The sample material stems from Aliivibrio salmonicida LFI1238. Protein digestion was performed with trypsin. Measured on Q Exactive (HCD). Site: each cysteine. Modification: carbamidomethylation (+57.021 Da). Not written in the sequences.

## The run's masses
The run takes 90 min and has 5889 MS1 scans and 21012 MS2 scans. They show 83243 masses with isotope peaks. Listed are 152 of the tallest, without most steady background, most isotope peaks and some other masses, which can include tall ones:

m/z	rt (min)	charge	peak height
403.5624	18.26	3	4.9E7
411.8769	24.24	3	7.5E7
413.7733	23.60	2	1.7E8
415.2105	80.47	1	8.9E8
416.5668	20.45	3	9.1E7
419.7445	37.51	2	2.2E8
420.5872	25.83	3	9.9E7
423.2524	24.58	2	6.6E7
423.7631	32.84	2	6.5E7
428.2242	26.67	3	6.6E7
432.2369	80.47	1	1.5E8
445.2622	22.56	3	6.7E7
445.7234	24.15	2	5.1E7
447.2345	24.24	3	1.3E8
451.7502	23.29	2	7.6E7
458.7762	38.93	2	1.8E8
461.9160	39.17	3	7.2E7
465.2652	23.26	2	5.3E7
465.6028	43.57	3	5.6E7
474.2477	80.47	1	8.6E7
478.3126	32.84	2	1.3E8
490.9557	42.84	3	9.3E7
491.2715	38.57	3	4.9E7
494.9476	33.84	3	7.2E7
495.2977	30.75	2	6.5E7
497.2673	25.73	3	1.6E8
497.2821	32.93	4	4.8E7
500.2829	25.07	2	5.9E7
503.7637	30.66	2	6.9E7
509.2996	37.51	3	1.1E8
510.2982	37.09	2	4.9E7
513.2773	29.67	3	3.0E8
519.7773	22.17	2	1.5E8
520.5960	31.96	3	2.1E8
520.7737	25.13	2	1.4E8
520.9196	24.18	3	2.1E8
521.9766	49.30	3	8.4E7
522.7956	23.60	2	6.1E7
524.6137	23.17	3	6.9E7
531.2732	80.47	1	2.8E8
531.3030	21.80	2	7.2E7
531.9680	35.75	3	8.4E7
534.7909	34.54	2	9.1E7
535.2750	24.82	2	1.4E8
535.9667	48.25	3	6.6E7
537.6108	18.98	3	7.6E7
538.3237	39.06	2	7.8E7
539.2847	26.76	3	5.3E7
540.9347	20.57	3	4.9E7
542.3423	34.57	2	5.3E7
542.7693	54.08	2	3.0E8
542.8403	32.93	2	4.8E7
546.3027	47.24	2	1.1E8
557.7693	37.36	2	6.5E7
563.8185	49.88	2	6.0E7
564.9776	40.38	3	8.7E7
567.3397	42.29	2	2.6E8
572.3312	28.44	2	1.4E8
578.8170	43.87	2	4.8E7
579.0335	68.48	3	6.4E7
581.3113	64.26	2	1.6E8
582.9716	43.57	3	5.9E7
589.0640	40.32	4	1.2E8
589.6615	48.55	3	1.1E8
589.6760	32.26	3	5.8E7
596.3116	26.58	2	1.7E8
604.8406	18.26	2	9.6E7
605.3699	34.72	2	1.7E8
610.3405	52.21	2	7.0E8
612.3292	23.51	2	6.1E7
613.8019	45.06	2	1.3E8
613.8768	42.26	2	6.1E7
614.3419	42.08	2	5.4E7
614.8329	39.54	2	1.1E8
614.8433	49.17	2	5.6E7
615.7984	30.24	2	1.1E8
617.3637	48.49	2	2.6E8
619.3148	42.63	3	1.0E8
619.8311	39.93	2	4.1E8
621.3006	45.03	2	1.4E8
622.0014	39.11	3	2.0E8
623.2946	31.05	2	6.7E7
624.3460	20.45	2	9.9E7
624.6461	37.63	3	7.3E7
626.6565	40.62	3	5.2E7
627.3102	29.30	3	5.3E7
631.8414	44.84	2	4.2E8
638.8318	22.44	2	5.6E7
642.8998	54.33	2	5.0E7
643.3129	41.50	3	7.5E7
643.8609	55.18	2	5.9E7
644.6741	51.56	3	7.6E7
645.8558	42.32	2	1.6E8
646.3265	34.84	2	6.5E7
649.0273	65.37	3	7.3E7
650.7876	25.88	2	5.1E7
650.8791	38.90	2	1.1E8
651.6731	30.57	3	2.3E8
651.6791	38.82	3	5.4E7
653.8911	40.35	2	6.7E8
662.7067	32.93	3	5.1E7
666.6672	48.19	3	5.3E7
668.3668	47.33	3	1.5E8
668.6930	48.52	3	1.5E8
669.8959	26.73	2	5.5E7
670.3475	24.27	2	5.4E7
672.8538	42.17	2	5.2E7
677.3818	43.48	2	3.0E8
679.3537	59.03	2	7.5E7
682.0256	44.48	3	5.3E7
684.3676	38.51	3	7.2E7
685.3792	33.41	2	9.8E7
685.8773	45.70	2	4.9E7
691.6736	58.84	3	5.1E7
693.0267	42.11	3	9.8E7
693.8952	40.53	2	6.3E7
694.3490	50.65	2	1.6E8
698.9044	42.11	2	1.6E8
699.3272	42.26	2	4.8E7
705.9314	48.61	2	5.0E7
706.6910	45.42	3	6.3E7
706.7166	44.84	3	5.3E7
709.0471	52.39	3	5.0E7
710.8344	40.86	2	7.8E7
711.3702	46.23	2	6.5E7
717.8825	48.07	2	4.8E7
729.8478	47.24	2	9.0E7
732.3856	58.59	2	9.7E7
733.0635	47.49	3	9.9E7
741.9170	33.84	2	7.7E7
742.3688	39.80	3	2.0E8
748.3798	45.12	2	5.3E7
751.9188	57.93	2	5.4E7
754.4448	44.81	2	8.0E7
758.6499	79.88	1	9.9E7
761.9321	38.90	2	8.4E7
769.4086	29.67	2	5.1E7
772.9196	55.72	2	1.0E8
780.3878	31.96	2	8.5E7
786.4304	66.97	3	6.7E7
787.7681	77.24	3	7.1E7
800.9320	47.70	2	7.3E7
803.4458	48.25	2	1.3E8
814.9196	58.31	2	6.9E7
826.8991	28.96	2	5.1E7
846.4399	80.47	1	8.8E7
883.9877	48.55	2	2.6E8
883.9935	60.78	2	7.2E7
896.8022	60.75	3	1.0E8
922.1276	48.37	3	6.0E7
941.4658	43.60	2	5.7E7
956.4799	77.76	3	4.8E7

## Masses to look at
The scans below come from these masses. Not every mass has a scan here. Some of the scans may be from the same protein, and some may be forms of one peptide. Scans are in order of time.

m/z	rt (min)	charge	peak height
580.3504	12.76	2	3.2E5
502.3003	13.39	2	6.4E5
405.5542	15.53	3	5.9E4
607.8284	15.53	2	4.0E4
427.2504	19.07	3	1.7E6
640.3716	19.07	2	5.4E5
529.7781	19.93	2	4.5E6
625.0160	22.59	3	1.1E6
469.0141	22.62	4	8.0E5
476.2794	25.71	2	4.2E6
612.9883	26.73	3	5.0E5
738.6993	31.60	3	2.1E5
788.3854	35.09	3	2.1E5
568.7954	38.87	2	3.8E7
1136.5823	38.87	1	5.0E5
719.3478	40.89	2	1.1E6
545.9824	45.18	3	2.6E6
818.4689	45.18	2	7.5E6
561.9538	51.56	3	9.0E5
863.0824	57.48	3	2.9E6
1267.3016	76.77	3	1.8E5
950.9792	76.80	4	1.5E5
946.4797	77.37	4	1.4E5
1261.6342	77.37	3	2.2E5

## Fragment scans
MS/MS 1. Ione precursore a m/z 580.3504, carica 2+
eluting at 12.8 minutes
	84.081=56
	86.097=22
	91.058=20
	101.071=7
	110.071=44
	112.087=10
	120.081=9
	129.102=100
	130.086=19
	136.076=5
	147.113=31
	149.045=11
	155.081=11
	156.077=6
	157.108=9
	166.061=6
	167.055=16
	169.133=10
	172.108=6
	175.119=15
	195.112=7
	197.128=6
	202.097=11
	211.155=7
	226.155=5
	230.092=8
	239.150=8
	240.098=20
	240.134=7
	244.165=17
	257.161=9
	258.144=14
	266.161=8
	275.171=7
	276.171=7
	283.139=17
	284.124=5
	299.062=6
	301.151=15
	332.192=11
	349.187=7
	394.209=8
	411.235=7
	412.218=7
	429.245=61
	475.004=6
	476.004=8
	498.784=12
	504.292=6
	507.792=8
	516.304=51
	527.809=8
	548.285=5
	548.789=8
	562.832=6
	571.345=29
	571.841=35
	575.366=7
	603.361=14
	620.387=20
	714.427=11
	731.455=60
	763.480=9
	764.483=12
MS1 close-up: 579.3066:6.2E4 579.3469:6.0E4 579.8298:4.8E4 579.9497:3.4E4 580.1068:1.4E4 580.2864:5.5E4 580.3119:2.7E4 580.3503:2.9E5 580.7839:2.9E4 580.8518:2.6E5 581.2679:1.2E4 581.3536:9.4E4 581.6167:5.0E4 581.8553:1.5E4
Sequences that fit:
1. RVVTFKPGQK (secure, 99%)
From: Integration host factor subunit alpha (ihfA, B6EN06)
What each peak is:
84.081: immonium K-NH3
101.071: immonium Q
112.087: immonium R-NH3
120.081: immonium F
129.102: y1-H2O
130.086: y1-NH3
147.113: y1
239.150: b2-NH3
257.161: y2-H2O
258.144: y2-NH3
275.171: y2
283.139: internal PGQ
332.192: y3
411.235: y4-H2O
412.218: y4-NH3
429.245: y4
498.784: b9-NH3++
571.345: parent-H2O++
571.841: parent-NH3++
575.366: a5
603.361: b5
714.427: b6-NH3
731.455: b6

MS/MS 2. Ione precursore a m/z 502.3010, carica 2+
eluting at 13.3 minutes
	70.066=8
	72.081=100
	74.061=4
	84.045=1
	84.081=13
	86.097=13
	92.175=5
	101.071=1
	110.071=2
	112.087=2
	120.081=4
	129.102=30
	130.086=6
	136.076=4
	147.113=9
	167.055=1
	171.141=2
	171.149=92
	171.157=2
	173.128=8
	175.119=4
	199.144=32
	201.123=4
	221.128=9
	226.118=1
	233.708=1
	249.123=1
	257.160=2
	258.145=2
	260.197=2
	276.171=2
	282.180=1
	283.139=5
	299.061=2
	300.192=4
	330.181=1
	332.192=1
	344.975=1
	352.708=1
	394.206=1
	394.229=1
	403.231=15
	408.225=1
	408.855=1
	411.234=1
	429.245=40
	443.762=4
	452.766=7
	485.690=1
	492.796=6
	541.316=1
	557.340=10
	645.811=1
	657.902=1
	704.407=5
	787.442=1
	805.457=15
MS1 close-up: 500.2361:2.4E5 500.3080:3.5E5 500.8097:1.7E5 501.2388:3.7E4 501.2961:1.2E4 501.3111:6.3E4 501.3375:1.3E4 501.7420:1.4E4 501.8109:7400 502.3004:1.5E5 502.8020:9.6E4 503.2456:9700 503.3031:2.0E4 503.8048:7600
Against scan 1, the neutral mass is about 156.10 Da lighter. The peaks in common include scan 1's y1, y3 and y4.
Sequences that fit:
1. VVTFKPGQK (secure, 99%)
From: Integration host factor subunit alpha (ihfA, B6EN06)
What each peak is:
70.066: immonium P
72.081: immonium V
74.061: immonium T
84.045: immonium Q-NH3
84.081: immonium K-NH3
101.071: immonium Q
120.081: immonium F
129.102: y1-H2O
130.086: y1-NH3
147.113: y1
171.149: a2
173.128: internal VT-CO
199.144: b2
201.123: internal VT
221.128: internal TF-CO
249.123: internal TF
257.160: y2-H2O
258.145: y2-NH3
276.171: internal FK
282.180: b3-H2O
283.139: internal PGQ
300.192: b3
332.192: y3
352.708: y6++
394.229: y7-H2O++
403.231: y7++
411.234: y4-H2O
429.245: y4
443.762: y8-H2O++
452.766: y8++
557.340: y5
704.407: y6
787.442: y7-H2O
805.457: y7

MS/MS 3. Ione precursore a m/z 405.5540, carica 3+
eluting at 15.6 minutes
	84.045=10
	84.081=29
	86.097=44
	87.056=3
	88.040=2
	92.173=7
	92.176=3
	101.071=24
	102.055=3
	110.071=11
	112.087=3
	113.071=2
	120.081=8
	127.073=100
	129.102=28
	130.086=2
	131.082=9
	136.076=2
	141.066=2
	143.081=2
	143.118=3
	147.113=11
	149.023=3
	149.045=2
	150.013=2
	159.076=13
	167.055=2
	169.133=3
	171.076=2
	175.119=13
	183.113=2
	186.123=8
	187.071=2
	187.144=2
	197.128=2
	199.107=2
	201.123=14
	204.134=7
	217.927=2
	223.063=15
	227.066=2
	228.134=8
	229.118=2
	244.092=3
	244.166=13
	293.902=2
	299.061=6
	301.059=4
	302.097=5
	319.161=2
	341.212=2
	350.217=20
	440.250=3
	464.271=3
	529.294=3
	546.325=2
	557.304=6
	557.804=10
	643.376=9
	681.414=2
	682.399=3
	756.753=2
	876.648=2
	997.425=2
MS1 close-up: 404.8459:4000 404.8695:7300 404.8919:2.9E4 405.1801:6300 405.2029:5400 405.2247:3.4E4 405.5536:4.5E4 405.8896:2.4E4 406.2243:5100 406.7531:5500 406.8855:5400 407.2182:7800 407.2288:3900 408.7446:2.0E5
Sequences that fit:
1. TGEDIPISARR (secure, 98%)
From: Integration host factor subunit alpha (ihfA, B6EN06)
What each peak is:
84.045: immonium E-H2O
86.097: immonium L/I
88.040: immonium D
102.055: immonium E
112.087: immonium R-NH3
131.082: a2
141.066: b2-H2O
159.076: b2
175.119: y1
302.097: internal GED
341.212: y6-H2O++
350.217: y6++
464.271: y8++
557.304: y10++
681.414: y6-H2O
682.399: y6-NH3

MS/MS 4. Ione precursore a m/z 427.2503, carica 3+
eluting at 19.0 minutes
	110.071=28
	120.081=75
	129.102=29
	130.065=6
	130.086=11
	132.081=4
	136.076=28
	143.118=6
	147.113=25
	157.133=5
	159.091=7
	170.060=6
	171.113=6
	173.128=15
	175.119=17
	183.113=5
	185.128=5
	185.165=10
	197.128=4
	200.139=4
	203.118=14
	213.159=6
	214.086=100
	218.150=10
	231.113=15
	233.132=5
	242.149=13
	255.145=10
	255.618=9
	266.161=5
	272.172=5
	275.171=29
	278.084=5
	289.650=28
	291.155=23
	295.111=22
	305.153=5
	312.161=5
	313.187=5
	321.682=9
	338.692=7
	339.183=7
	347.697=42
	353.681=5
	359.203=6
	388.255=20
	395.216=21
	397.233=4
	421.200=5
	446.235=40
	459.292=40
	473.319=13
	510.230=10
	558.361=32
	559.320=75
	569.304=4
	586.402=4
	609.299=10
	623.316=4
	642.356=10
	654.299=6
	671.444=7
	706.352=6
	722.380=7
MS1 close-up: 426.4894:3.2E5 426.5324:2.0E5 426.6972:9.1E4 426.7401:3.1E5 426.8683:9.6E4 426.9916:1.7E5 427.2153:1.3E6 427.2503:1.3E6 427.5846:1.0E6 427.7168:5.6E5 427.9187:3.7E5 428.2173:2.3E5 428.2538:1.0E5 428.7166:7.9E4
Sequences that fit:
1. HKEDVLVALGAK (secure, 99%)
From: Multidrug DMT transporter permease (VSAL_I0676, B6EGE5)
What each peak is:
110.071: immonium H
129.102: y1-H2O
130.086: y1-NH3
147.113: y1
200.139: y2-H2O
218.150: y2
242.149: internal ALG
255.618: b4++
266.161: b2
275.171: y3
305.153: b5++
313.187: internal ALGA
388.255: y4
459.292: y5
510.230: b4
558.361: y6
609.299: b5
671.444: y7
722.380: b6
Looks chimeric with: FM[Oxidation]ISSPR (2+), giving y1 175.119, y2 272.172, b2 295.111, y3 359.203, y4 446.235, y5 559.320, y6 706.352

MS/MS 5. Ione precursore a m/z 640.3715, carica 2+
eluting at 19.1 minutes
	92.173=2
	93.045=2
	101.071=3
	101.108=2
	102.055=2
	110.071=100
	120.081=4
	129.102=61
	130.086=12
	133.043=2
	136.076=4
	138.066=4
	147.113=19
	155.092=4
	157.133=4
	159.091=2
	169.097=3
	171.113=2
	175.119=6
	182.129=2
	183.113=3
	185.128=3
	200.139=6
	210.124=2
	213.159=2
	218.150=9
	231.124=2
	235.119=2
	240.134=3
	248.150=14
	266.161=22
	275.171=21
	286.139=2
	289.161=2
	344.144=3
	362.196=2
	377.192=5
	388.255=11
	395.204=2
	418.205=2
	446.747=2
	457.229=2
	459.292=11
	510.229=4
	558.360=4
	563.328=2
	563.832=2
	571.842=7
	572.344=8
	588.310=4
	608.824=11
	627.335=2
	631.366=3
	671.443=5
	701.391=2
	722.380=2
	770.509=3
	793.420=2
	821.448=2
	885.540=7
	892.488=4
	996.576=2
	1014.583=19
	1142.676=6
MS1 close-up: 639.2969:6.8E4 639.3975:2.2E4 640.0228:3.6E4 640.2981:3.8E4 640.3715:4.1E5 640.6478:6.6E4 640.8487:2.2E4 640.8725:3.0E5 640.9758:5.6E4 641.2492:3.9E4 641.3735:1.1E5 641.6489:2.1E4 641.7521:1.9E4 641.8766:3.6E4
Same neutral mass as scan 4, at another charge and at about the same time. Shared peaks include that scan's b6, y1, y2, y3, y4, y5, y6 and y7.
Sequences that fit:
1. HKEDVLVALGAK (secure, 99%)
From: Multidrug DMT transporter permease (VSAL_I0676, B6EGE5)
What each peak is:
101.108: immonium K
102.055: immonium E
110.071: immonium H
129.102: y1-H2O
130.086: y1-NH3
147.113: y1
157.133: internal AL-CO
171.113: internal VA
185.128: internal AL
200.139: y2-H2O
213.159: internal VL
218.150: y2
248.150: b2-H2O
266.161: b2
275.171: y3
344.144: internal EDV
377.192: b3-H2O
388.255: y4
395.204: b3
446.747: b8++
457.229: internal EDVL
459.292: y5
510.229: b4
558.360: y6
563.328: y11-NH3++
563.832: y11-NH3++ iso1
571.842: y11++
572.344: y11++ iso1
631.366: parent-H2O++
671.443: y7
722.380: b6
770.509: y8
821.448: b7
885.540: y9
892.488: b8
996.576: y10-H2O
1014.583: y10
1142.676: y11

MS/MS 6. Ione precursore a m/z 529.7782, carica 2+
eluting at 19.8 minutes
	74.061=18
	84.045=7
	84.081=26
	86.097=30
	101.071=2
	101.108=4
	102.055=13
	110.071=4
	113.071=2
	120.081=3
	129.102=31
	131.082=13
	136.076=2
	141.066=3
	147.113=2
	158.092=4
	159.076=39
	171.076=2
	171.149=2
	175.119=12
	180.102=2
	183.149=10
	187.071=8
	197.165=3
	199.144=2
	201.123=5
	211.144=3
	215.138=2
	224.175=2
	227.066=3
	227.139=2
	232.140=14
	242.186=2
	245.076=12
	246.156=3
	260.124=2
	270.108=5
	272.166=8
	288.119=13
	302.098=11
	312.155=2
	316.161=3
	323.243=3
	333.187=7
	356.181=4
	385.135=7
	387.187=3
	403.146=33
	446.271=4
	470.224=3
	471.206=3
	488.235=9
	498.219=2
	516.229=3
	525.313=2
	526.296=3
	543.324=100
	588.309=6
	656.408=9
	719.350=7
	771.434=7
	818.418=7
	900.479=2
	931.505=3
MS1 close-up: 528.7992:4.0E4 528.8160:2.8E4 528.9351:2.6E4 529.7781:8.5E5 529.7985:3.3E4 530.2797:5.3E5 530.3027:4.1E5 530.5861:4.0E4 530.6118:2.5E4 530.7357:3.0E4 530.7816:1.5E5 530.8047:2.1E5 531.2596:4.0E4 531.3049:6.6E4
Relative to scan 3, the neutral mass is about 156.10 Da lighter. Shared peaks include scan 3's b2 and y1. Moved by the same mass, divided by the ion's charge: that scan's y6++ to 272.166 (y5++ here).
Sequences that fit:
1. TGEDIPISAR (secure, 99%)
From: Integration host factor subunit alpha (ihfA, B6EN06)
What each peak is:
74.061: a1
84.045: immonium E-H2O
86.097: immonium L/I
102.055: immonium E
131.082: a2
141.066: b2-H2O
158.092: y1-NH3
159.076: b2
175.119: y1
183.149: internal IP-CO
187.071: internal GE
201.123: internal IS
211.144: internal IP
227.066: internal ED-H2O
245.076: internal ED
246.156: y2
260.124: a3
270.108: b3-H2O
272.166: y5++
288.119: b3
302.098: internal GED
316.161: y3-NH3
333.187: y3
385.135: b4-H2O
403.146: b4
446.271: y4
488.235: a5
498.219: b5-H2O
516.229: b5
525.313: y5-H2O
526.296: y5-NH3
543.324: y5
656.408: y6
771.434: y7
900.479: y8
Looks chimeric with: KLVMGLADGR (2+), giving y2 232.140, b2 242.186, y6 588.309, y7 719.350, y8 818.418, y9 931.505

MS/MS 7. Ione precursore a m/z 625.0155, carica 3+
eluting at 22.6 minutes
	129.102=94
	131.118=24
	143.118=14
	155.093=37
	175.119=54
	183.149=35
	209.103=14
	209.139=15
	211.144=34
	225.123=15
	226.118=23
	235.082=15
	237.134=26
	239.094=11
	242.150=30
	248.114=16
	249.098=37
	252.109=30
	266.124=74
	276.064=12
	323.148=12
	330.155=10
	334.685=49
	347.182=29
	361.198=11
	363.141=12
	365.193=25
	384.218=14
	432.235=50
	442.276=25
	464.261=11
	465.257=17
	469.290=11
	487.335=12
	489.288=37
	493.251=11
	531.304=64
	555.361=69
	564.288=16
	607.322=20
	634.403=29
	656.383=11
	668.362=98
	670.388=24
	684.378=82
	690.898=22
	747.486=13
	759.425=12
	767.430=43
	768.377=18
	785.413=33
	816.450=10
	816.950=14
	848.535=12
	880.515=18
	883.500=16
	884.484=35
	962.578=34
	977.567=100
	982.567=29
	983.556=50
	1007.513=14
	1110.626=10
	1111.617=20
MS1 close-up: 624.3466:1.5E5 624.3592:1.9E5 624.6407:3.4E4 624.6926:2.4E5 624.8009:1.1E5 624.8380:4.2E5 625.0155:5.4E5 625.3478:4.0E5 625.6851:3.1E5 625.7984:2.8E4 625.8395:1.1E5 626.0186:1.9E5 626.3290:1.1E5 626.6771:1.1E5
Sequences that fit:
1. LQNHAGFKPLVHVAWR (secure, 99%)
From: Peptidoglycan-binding protein CsiV (VSAL_II0697, B6ERW7)
What each peak is:
175.119: y1
225.123: b2-NH3
242.150: b2
266.124: internal HAG
323.148: internal NHA
334.685: y5++
361.198: y2
384.218: y6++
432.235: y3
465.257: a4
489.288: y8++
493.251: b4
531.304: y4
564.288: b5
668.362: y5
690.898: y12++
759.425: y13++
767.430: y6
768.377: b7
816.450: y14++
816.950: y14++ iso1
880.515: y7
977.567: y8

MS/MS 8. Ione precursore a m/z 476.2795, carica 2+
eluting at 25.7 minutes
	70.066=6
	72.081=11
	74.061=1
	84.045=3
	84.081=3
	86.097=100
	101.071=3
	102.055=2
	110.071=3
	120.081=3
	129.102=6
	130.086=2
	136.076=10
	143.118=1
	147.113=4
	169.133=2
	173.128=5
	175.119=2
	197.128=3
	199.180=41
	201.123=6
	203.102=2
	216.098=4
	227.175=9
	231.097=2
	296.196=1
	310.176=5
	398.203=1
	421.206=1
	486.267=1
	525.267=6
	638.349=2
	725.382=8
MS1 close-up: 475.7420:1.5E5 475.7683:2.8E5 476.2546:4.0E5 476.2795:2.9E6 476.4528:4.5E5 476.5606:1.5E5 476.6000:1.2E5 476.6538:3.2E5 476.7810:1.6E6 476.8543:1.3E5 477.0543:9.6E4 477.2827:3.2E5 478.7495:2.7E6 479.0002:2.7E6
Sequences that fit:
1. LLSLSQYK (secure, 99%)
From: Peptidoglycan-binding protein CsiV (VSAL_II0697, B6ERW7)
What each peak is:
84.045: immonium Q-NH3
84.081: immonium K-NH3
86.097: immonium L/I
101.071: immonium Q
129.102: y1-H2O
130.086: y1-NH3
136.076: immonium Y
147.113: y1
173.128: internal LS-CO
199.180: a2
201.123: internal LS
216.098: internal SQ
227.175: b2
296.196: b3-H2O
310.176: y2
421.206: y3-NH3
525.267: y4
638.349: y5
725.382: y6

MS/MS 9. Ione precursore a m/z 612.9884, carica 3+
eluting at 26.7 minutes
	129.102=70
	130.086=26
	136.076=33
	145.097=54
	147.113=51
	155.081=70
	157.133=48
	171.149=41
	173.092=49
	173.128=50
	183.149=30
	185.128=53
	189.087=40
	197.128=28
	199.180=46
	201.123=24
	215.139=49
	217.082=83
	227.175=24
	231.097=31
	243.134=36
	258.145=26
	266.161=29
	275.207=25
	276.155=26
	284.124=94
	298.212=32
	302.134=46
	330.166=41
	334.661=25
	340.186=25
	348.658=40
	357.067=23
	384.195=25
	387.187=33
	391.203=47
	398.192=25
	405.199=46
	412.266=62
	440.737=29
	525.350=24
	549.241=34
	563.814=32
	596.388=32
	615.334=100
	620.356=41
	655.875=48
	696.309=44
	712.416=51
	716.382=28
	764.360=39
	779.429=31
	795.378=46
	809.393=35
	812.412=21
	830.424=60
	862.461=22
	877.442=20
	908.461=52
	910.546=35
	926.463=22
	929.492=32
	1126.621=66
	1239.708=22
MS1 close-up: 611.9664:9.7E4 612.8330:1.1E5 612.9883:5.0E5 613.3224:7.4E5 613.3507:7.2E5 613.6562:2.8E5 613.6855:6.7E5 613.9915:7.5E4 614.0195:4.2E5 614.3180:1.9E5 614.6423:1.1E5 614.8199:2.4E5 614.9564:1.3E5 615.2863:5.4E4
Sequences that fit:
1. VPGQHEFIVNTPIEEK (secure, 99%)
From: Peptidoglycan-binding protein CsiV (VSAL_II0697, B6ERW7)
What each peak is:
129.102: y1-H2O
130.086: y1-NH3
147.113: y1
197.128: b2
258.145: y2-H2O
276.155: y2
340.186: internal PIE
387.187: y3-H2O
398.192: b7++
405.199: y3
549.241: internal PGQHE
615.334: y5
696.309: internal PGQHEF
716.382: y6
795.378: b7
812.412: y7-H2O
830.424: y7
908.461: b8
929.492: y8
Looks chimeric with: ATEILALSESNLAIHKK (3+), giving b2 173.092, y2 275.207, b3 302.134, y3 412.266, y4 525.350, y5 596.388, y8 910.546, y10 1126.621, y11 1239.708

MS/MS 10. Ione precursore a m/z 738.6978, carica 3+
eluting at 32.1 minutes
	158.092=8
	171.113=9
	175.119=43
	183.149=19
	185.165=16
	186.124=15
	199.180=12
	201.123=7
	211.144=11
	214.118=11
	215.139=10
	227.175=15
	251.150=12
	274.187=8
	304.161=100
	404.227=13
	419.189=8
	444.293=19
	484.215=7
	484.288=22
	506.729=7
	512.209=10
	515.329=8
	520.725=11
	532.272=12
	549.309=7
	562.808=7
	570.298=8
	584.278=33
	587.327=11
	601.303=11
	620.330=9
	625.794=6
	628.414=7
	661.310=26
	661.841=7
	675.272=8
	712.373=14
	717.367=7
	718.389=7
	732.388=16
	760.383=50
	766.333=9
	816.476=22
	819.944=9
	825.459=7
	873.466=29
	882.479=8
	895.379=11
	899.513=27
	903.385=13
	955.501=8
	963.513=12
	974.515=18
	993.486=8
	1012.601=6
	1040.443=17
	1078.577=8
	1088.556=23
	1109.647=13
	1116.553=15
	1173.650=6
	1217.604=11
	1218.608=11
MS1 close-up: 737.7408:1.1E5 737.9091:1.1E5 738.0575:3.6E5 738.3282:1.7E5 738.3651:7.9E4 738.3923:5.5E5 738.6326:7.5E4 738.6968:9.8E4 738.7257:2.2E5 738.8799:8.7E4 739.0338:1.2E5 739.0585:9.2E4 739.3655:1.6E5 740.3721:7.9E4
Sequences that fit:
1. SGETHYIDHPLM[Oxidation]GMIIQVR picked at isotope +1 (secure, 98%)
From: Peptidoglycan-binding protein CsiV (VSAL_II0697, B6ERW7)
What each peak is:
158.092: y1-NH3
175.119: y1
274.187: y2
484.215: a5
512.209: b5
515.329: y4
520.725: b9++
587.327: y10++
625.794: b11++
628.414: y5
675.272: b6
816.476: y7
899.513: y8-CH4SO
903.385: b8
963.513: y8
1012.601: y9-CH4SO
1040.443: b9
1109.647: y10-CH4SO
1173.650: y10

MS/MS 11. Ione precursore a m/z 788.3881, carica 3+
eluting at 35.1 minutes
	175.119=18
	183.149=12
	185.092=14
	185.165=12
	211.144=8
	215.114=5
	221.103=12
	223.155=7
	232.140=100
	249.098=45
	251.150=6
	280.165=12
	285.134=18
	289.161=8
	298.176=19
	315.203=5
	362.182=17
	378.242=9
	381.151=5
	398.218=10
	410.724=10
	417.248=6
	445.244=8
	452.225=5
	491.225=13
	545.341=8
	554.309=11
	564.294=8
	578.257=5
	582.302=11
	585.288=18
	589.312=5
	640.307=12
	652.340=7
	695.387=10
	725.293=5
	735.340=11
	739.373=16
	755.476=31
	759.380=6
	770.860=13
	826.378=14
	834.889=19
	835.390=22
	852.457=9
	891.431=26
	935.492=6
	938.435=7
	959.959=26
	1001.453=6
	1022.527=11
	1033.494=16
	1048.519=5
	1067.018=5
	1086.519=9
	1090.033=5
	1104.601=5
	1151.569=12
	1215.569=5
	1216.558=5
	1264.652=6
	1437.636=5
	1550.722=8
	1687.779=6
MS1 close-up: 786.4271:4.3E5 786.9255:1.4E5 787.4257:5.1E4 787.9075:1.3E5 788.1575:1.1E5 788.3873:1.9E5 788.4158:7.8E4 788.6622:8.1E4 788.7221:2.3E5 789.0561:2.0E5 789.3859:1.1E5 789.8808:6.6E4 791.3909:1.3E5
Sequences that fit:
1. SPIFHIQAGQDFSDRFVADGR (secure, 99%)
From: Peptidoglycan-binding protein CsiV (VSAL_II0697, B6ERW7)
What each peak is:
175.119: y1
183.149: internal PI-CO
185.092: b2
211.144: internal PI
215.114: y2-NH3
223.155: internal HI-CO
232.140: y2
251.150: internal HI
280.165: b3-H2O
285.134: internal FH
298.176: b3
398.218: internal IFH
410.724: y7++
417.248: a4
445.244: b4
554.309: a5
564.294: b5-H2O
582.302: b5
585.288: y10++
695.387: b6
735.340: y13++
759.380: y20+++
770.860: y14++
826.378: y15-NH3++
834.889: y15++
835.390: y15++ iso1
891.431: y16++
959.959: y17++
1033.494: y18++
1086.519: b20-NH3++
1090.033: y19++

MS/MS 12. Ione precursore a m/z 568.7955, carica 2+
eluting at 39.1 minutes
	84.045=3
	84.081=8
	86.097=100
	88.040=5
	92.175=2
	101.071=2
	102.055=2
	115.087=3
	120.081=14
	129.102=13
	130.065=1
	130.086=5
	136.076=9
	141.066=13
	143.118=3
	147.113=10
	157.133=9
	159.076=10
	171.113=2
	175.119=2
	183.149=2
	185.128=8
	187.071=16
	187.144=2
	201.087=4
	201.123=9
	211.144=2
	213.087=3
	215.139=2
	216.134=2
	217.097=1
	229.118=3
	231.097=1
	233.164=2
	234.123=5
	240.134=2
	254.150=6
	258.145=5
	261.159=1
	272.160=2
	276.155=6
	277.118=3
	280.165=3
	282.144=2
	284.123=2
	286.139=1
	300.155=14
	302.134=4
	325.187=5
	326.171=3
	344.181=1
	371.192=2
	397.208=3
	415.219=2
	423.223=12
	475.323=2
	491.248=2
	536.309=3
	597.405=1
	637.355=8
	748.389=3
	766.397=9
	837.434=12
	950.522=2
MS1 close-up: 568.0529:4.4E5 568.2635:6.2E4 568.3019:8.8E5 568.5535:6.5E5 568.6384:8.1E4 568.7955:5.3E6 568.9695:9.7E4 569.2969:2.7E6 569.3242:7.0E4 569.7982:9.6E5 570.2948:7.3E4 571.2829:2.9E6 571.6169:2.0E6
Sequences that fit:
1. ADLAETLFEK (secure, 99%)
From: Integration host factor subunit alpha (ihfA, B6EN06)
What each peak is:
84.045: immonium E-H2O
84.081: immonium K-NH3
86.097: immonium L/I
88.040: immonium D
102.055: immonium E
120.081: immonium F
129.102: y1-H2O
130.086: y1-NH3
147.113: y1
157.133: internal LA-CO
159.076: a2
185.128: internal LA
187.071: b2
187.144: internal TL-CO
201.087: internal AE
201.123: internal DL-CO
213.087: internal ET-H2O
215.139: internal TL
229.118: internal DL
231.097: internal ET
233.164: internal LF-CO
258.145: y2-H2O
261.159: internal LF
272.160: a3
276.155: y2
277.118: internal FE
282.144: b3-H2O
284.123: internal AET-H2O
300.155: b3
302.134: internal AET
326.171: internal ETL-H2O
344.181: internal ETL
371.192: b4
415.219: internal LAET
423.223: y3
491.248: internal ETLF
536.309: y4
637.355: y5
748.389: y6-H2O
766.397: y6
837.434: y7
950.522: y8

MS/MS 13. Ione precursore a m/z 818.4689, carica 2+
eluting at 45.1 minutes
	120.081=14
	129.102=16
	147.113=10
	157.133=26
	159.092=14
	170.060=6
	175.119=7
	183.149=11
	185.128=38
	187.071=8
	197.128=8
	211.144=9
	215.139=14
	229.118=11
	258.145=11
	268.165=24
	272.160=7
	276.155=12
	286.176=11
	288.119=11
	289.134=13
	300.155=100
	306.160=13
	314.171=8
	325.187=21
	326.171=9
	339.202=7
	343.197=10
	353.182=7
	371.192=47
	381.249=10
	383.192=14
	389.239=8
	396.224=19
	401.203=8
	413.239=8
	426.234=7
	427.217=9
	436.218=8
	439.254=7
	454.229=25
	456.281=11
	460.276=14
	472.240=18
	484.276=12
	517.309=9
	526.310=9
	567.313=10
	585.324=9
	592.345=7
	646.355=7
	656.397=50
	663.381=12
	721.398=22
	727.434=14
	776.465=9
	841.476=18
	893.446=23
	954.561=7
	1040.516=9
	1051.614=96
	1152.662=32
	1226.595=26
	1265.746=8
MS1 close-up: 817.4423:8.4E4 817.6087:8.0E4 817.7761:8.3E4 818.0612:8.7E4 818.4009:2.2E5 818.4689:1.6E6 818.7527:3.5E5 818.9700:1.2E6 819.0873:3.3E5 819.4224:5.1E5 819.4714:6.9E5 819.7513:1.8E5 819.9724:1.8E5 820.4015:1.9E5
Sequences that fit:
1. ADLALTPLNAPVAIEK (secure, 99%)
From: Peptidoglycan-binding protein CsiV (VSAL_II0697, B6ERW7)
What each peak is:
129.102: y1-H2O
147.113: y1
157.133: internal LA-CO
183.149: internal PL-CO
185.128: internal LA
187.071: b2
197.128: internal PV
211.144: internal PL
215.139: internal LT
229.118: internal DL
258.145: y2-H2O
268.165: internal APV
272.160: a3
276.155: y2
286.176: internal ALT
300.155: b3
314.171: internal AIE
325.187: internal PLN
339.202: internal APVA
343.197: a4
353.182: b4-H2O
371.192: b4
381.249: internal PVAI
389.239: y3
396.224: internal PLNA
413.239: internal DLAL
426.234: internal TPLN
456.281: a5
460.276: y4
484.276: b5
517.309: y10-H2O++
526.310: y10++
567.313: b6-H2O
585.324: b6
592.345: internal PLNAPV
656.397: y6
727.434: y7
841.476: y8
954.561: y9
1051.614: y10
1152.662: y11
1265.746: y12

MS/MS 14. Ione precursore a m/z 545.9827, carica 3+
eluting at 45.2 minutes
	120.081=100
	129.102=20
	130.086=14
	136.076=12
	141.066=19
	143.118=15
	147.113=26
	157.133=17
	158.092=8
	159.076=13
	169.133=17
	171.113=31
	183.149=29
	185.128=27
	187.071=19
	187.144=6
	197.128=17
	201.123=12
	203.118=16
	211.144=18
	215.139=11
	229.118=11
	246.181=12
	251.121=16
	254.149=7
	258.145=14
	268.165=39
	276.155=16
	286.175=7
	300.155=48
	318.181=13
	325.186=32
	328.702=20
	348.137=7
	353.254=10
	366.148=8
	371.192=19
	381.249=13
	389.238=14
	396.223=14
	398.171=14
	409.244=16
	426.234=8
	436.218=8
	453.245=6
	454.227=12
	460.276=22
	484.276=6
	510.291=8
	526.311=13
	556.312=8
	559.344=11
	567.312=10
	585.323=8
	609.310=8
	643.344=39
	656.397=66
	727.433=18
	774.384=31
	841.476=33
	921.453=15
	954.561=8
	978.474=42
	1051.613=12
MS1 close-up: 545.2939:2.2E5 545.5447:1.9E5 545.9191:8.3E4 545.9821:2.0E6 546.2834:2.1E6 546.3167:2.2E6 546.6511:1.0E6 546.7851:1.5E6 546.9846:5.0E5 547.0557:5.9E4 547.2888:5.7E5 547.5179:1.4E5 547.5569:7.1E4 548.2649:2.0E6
Same neutral mass as scan 13, at another charge and at about the same time. Recurring here: that scan's y3, y4, y6, y7, y8, y9, y10 and y10++.
Sequences that fit:
1. ADLALTPLNAPVAIEK (secure, 99%)
From: Peptidoglycan-binding protein CsiV (VSAL_II0697, B6ERW7)
What each peak is:
129.102: y1-H2O
130.086: y1-NH3
147.113: y1
159.076: a2
187.071: b2
258.145: y2-H2O
268.165: internal APV
276.155: y2
286.175: internal ALT
300.155: b3
325.186: internal PLN
328.702: y6++
371.192: b4
381.249: internal PVAI
389.238: y3
396.223: internal PLNA
426.234: internal TPLN
460.276: y4
484.276: b5
510.291: internal PVAIE
526.311: y10++
559.344: y5
567.312: b6-H2O
585.323: b6
656.397: y6
727.433: y7
841.476: y8
954.561: y9
1051.613: y10
Looks chimeric with: LGFMSFYVK (2+), giving b2 171.113, y2 246.181, b3 318.181, y3 409.244, y4 556.312, y5 643.344, y6 774.384, y7 921.453, y8 978.474

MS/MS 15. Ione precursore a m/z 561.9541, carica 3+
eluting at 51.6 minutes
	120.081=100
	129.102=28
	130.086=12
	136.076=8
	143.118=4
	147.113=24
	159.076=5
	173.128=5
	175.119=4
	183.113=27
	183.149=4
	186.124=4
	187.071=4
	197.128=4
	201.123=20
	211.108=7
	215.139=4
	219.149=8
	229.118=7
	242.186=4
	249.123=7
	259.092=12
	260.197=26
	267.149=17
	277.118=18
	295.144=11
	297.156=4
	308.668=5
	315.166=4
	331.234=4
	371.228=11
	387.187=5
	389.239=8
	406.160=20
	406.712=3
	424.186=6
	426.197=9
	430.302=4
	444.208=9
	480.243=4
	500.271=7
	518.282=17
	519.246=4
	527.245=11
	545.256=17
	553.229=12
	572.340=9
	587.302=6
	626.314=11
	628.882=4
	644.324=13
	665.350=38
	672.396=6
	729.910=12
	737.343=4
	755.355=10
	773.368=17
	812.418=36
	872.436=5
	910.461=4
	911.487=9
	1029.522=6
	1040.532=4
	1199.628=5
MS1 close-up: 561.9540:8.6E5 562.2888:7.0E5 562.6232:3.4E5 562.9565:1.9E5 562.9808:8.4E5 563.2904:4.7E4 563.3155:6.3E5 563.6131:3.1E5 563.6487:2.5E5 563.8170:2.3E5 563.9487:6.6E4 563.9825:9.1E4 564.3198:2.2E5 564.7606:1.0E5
Sequences that fit:
1. DAKETVEVFFEEIK (secure, 99%)
From: Integration host factor subunit alpha (ihfA, B6EN06)
What each peak is:
120.081: immonium F
129.102: y1-H2O
130.086: y1-NH3
147.113: y1
159.076: a2
173.128: internal TV-CO
183.113: internal TV-H2O
187.071: b2
201.123: internal TV
211.108: internal VE-H2O
229.118: internal VE
242.186: y2-H2O
249.123: internal FE-CO
259.092: internal EE
260.197: y2
267.149: internal FF-CO
277.118: internal FE
295.144: internal FF
297.156: b3-H2O
315.166: b3
371.228: y3-H2O
387.187: b7++
389.239: y3
406.160: internal FEE
406.712: y6++
424.186: internal FFE
426.197: b4-H2O
444.208: b4
500.271: y4-H2O
518.282: y4
519.246: internal FEEI
527.245: b5-H2O
545.256: b5
553.229: internal FFEE
626.314: b6-H2O
644.324: b6
665.350: y5
755.355: b7-H2O
773.368: b7
812.418: y6
872.436: b8
911.487: y7
1040.532: y8

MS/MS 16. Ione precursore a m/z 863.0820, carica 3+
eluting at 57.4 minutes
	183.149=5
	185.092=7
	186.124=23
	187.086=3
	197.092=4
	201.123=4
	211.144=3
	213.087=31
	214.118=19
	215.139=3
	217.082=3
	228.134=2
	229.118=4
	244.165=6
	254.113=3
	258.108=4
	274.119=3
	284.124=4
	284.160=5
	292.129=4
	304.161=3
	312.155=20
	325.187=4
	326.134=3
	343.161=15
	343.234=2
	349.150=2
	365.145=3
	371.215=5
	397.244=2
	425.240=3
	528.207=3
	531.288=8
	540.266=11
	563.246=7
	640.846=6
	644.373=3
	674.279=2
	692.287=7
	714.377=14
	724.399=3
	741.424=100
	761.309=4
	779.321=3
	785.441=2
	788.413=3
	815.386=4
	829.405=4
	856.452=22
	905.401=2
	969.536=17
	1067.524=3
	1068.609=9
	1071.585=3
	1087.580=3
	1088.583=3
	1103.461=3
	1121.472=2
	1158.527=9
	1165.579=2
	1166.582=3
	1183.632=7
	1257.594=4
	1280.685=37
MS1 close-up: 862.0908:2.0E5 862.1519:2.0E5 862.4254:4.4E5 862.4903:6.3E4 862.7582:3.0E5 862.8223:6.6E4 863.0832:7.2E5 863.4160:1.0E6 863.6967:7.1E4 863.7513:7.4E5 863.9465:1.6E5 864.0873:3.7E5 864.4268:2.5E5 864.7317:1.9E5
Sequences that fit:
1. NVEPSSYQESWPDVLDPINLER (secure, 99%)
From: Peptidoglycan-binding protein CsiV (VSAL_II0697, B6ERW7)
What each peak is:
183.149: internal PI-CO
185.092: internal PS
186.124: a2
197.092: b2-NH3
201.123: internal VE-CO
211.144: internal PI
213.087: internal PD
214.118: b2
217.082: internal ES
228.134: internal IN
229.118: internal VE
258.108: internal QE
274.119: internal SW
292.129: internal YQ
304.161: y2
312.155: internal PDV
325.187: internal PIN
326.134: b3-NH3
343.161: b3
371.215: y6++
425.240: internal PDVL
531.288: y4
540.266: internal PDVLD
563.246: internal PSSYQ
640.846: y11++
644.373: y5
692.287: internal PSSYQE
724.399: y6-NH3
741.424: y6
856.452: y7
905.401: b8
969.536: y8
1068.609: y9
1103.461: b10-H2O
1121.472: b10
1183.632: y10
1280.685: y11

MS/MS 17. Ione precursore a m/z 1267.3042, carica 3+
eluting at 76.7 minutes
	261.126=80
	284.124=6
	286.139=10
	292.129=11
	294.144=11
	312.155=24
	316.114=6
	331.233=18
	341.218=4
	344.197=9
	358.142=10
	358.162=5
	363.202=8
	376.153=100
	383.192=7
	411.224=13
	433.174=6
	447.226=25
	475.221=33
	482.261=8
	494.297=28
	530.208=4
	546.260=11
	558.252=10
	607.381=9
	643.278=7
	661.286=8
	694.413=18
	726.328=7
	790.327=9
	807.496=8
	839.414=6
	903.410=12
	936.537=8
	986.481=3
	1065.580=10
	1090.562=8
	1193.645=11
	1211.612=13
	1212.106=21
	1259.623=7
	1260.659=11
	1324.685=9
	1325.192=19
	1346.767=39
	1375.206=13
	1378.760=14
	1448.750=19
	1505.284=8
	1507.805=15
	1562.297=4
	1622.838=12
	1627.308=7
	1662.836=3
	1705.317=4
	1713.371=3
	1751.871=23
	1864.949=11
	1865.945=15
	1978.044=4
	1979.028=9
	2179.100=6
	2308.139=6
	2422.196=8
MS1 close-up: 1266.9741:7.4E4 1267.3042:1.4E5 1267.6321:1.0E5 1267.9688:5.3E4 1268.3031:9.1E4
Sequences that fit:
1. M[Oxidation]LDVADELFTLLNESNLIEDEGKQEELSLYLAK picked at isotope +1 (secure, 99%)
From: Multidrug DMT transporter permease (VSAL_I0676, B6EGE5)
What each peak is:
261.126: b2
286.139: internal DVA
312.155: b3-CH4SO
316.114: internal ADE
331.233: y3
341.218: internal LLN
358.142: b3-H2O
358.162: internal DEL
376.153: b3
411.224: b4-CH4SO
447.226: a4
475.221: b4
482.261: b5-CH4SO
494.297: y4
546.260: b5
607.381: y5
643.278: b6-H2O
661.286: b6
694.413: y6
726.328: b7-CH4SO
790.327: b7
807.496: y7
839.414: b8-CH4SO
903.410: b8
936.537: y8
986.481: b9-CH4SO
1065.580: y9
1193.645: y10
1211.612: y21++
1212.106: y21++ iso1
1259.623: y22-NH3++
1324.685: y23++
1325.192: y23++ iso1
1375.206: y24++
1378.760: y12
1448.750: y25++
1505.284: y26++
1507.805: y13
1622.838: y14
1627.308: y28++
1662.836: y29++
1751.871: y15
1864.949: y16
1865.945: y16 iso1
1978.044: y17
2179.100: y19
2308.139: y20
2422.196: y21

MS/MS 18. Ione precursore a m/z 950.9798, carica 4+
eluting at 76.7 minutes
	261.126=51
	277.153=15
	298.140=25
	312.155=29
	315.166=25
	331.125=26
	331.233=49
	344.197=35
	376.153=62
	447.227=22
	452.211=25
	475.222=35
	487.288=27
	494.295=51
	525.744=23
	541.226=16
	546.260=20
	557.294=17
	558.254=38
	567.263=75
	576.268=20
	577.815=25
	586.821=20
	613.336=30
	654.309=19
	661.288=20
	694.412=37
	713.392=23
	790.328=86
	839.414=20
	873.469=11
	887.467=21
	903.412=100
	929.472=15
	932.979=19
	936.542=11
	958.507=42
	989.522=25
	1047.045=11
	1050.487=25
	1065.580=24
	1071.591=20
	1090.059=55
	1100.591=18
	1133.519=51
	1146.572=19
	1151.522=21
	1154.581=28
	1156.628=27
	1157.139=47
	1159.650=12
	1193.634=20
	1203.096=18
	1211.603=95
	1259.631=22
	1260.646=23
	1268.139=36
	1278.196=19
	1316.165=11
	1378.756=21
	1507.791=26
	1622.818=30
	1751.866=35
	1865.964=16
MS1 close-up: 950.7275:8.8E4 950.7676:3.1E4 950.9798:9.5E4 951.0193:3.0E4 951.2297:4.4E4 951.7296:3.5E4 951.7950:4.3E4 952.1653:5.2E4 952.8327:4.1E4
Sequences that fit:
1. M[Oxidation]LDVADELFTLLNESNLIEDEGKQEELSLYLAK picked at isotope +2 (secure, 99%)
From: Multidrug DMT transporter permease (VSAL_I0676, B6EGE5)
What each peak is:
261.126: b2
277.153: internal LY
312.155: b3-CH4SO
315.166: internal SNL
331.125: internal NES
331.233: y3
376.153: b3
447.227: a4
475.222: b4
494.295: y4
546.260: b5
661.288: b6
694.412: y6
790.328: b7
839.414: b8-CH4SO
903.412: b8
932.979: y16++
936.542: y8
989.522: y17++
1050.487: b9
1065.580: y9
1090.059: y19++
1133.519: b10-H2O
1151.522: b10
1154.581: y20++
1193.634: y10
1203.096: y21-NH3++
1211.603: y21++
1259.631: y22-NH3++
1268.139: y22++
1316.165: y23-NH3++
1378.756: y12
1507.791: y13
1622.818: y14
1751.866: y15

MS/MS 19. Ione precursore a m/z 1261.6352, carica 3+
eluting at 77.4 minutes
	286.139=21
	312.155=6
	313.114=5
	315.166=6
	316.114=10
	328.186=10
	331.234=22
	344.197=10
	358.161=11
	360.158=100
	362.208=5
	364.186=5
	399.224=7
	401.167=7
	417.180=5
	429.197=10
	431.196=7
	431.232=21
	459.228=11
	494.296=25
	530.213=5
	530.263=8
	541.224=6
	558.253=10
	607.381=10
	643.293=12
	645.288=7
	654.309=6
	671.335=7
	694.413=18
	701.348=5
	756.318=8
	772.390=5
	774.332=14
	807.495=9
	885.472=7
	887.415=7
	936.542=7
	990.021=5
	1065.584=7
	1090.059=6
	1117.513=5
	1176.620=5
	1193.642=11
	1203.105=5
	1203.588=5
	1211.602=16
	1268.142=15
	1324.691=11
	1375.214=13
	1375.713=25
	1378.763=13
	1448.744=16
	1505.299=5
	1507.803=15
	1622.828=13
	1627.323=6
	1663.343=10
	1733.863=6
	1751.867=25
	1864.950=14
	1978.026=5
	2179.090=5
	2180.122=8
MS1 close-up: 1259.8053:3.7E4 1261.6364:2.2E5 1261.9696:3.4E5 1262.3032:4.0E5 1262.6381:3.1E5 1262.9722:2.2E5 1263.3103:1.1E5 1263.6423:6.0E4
Sequences that fit:
1. MLDVADELFTLLNESNLIEDEGKQEELSLYLAK (secure, 99%)
From: Multidrug DMT transporter permease (VSAL_I0676, B6EGE5)
What each peak is:
286.139: internal DVA
315.166: internal SNL
316.114: internal ADE
328.186: internal LDV
331.234: y3
344.197: internal LFT-H2O
358.161: internal DEL
360.158: b3
362.208: internal LFT
364.186: internal SLY
399.224: internal LDVA
401.167: internal DVAD
429.197: internal ADEL
431.232: a4
459.228: b4
494.296: y4
530.263: b5
607.381: y5
645.288: b6
694.413: y6
756.318: b7-H2O
774.332: b7
807.495: y7
887.415: b8
936.542: y8
1065.584: y9
1090.059: y19++
1117.513: b10-H2O
1176.620: y10-NH3
1193.642: y10
1211.602: y21++
1268.142: y22++
1324.691: y23++
1375.214: y24++
1375.713: y24++ iso1
1378.763: y12
1448.744: y25++
1505.299: y26++
1507.803: y13
1622.828: y14
1627.323: y28++
1733.863: y15-H2O
1751.867: y15
1864.950: y16
1978.026: y17
2179.090: y19

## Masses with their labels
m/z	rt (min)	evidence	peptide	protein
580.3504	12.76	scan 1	RVVTFKPGQK	ihfA
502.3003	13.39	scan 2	VVTFKPGQK	ihfA
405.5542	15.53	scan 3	TGEDIPISARR	ihfA
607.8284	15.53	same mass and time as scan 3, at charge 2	TGEDIPISARR	ihfA
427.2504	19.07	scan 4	HKEDVLVALGAK	Multidrug DMT transporter permease (B6EGE5)
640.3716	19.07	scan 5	HKEDVLVALGAK	Multidrug DMT transporter permease (B6EGE5)
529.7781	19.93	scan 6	TGEDIPISAR	ihfA
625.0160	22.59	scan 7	LQNHAGFKPLVHVAWR	Peptidoglycan-binding protein CsiV (B6ERW7)
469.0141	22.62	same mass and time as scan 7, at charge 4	LQNHAGFKPLVHVAWR	Peptidoglycan-binding protein CsiV (B6ERW7)
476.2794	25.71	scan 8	LLSLSQYK	Peptidoglycan-binding protein CsiV (B6ERW7)
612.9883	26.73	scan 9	VPGQHEFIVNTPIEEK	Peptidoglycan-binding protein CsiV (B6ERW7)
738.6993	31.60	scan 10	SGETHYIDHPLM[Oxidation]GMIIQVR picked at isotope +1	Peptidoglycan-binding protein CsiV (B6ERW7)
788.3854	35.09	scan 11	SPIFHIQAGQDFSDRFVADGR	Peptidoglycan-binding protein CsiV (B6ERW7)
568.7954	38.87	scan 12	ADLAETLFEK	ihfA
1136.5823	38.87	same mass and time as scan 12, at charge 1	ADLAETLFEK	ihfA
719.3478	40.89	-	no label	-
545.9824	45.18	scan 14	ADLALTPLNAPVAIEK	Peptidoglycan-binding protein CsiV (B6ERW7)
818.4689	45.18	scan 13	ADLALTPLNAPVAIEK	Peptidoglycan-binding protein CsiV (B6ERW7)
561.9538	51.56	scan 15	DAKETVEVFFEEIK	ihfA
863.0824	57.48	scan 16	NVEPSSYQESWPDVLDPINLER	Peptidoglycan-binding protein CsiV (B6ERW7)
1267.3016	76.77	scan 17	M[Oxidation]LDVADELFTLLNESNLIEDEGKQEELSLYLAK picked at isotope +1	Multidrug DMT transporter permease (B6EGE5)
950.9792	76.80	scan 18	M[Oxidation]LDVADELFTLLNESNLIEDEGKQEELSLYLAK picked at isotope +2	Multidrug DMT transporter permease (B6EGE5)
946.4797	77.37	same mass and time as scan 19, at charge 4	MLDVADELFTLLNESNLIEDEGKQEELSLYLAK	Multidrug DMT transporter permease (B6EGE5)
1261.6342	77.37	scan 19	MLDVADELFTLLNESNLIEDEGKQEELSLYLAK	Multidrug DMT transporter permease (B6EGE5)

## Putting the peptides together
- Scans 1, 2, 3, 6, 12 and 15: 6 peptides of Integration host factor subunit alpha (ihfA, B6EN06). These scans cover residues 6-15, 22-35 and 67-86 of its 98 residues.
- Scans 4, 5, 17, 18 and 19: 2 peptides of Multidrug DMT transporter permease (VSAL_I0676, B6EGE5). These scans cover residues 31-75 of its 96 residues.
- Scans 7, 8, 9, 10, 11, 13, 14 and 16: 7 peptides of Peptidoglycan-binding protein CsiV (VSAL_II0697, B6ERW7). These scans cover residues 31-52, 69-76, 84-99, 108-128, 135-150, 200-215 and 276-294 of its 296 residues.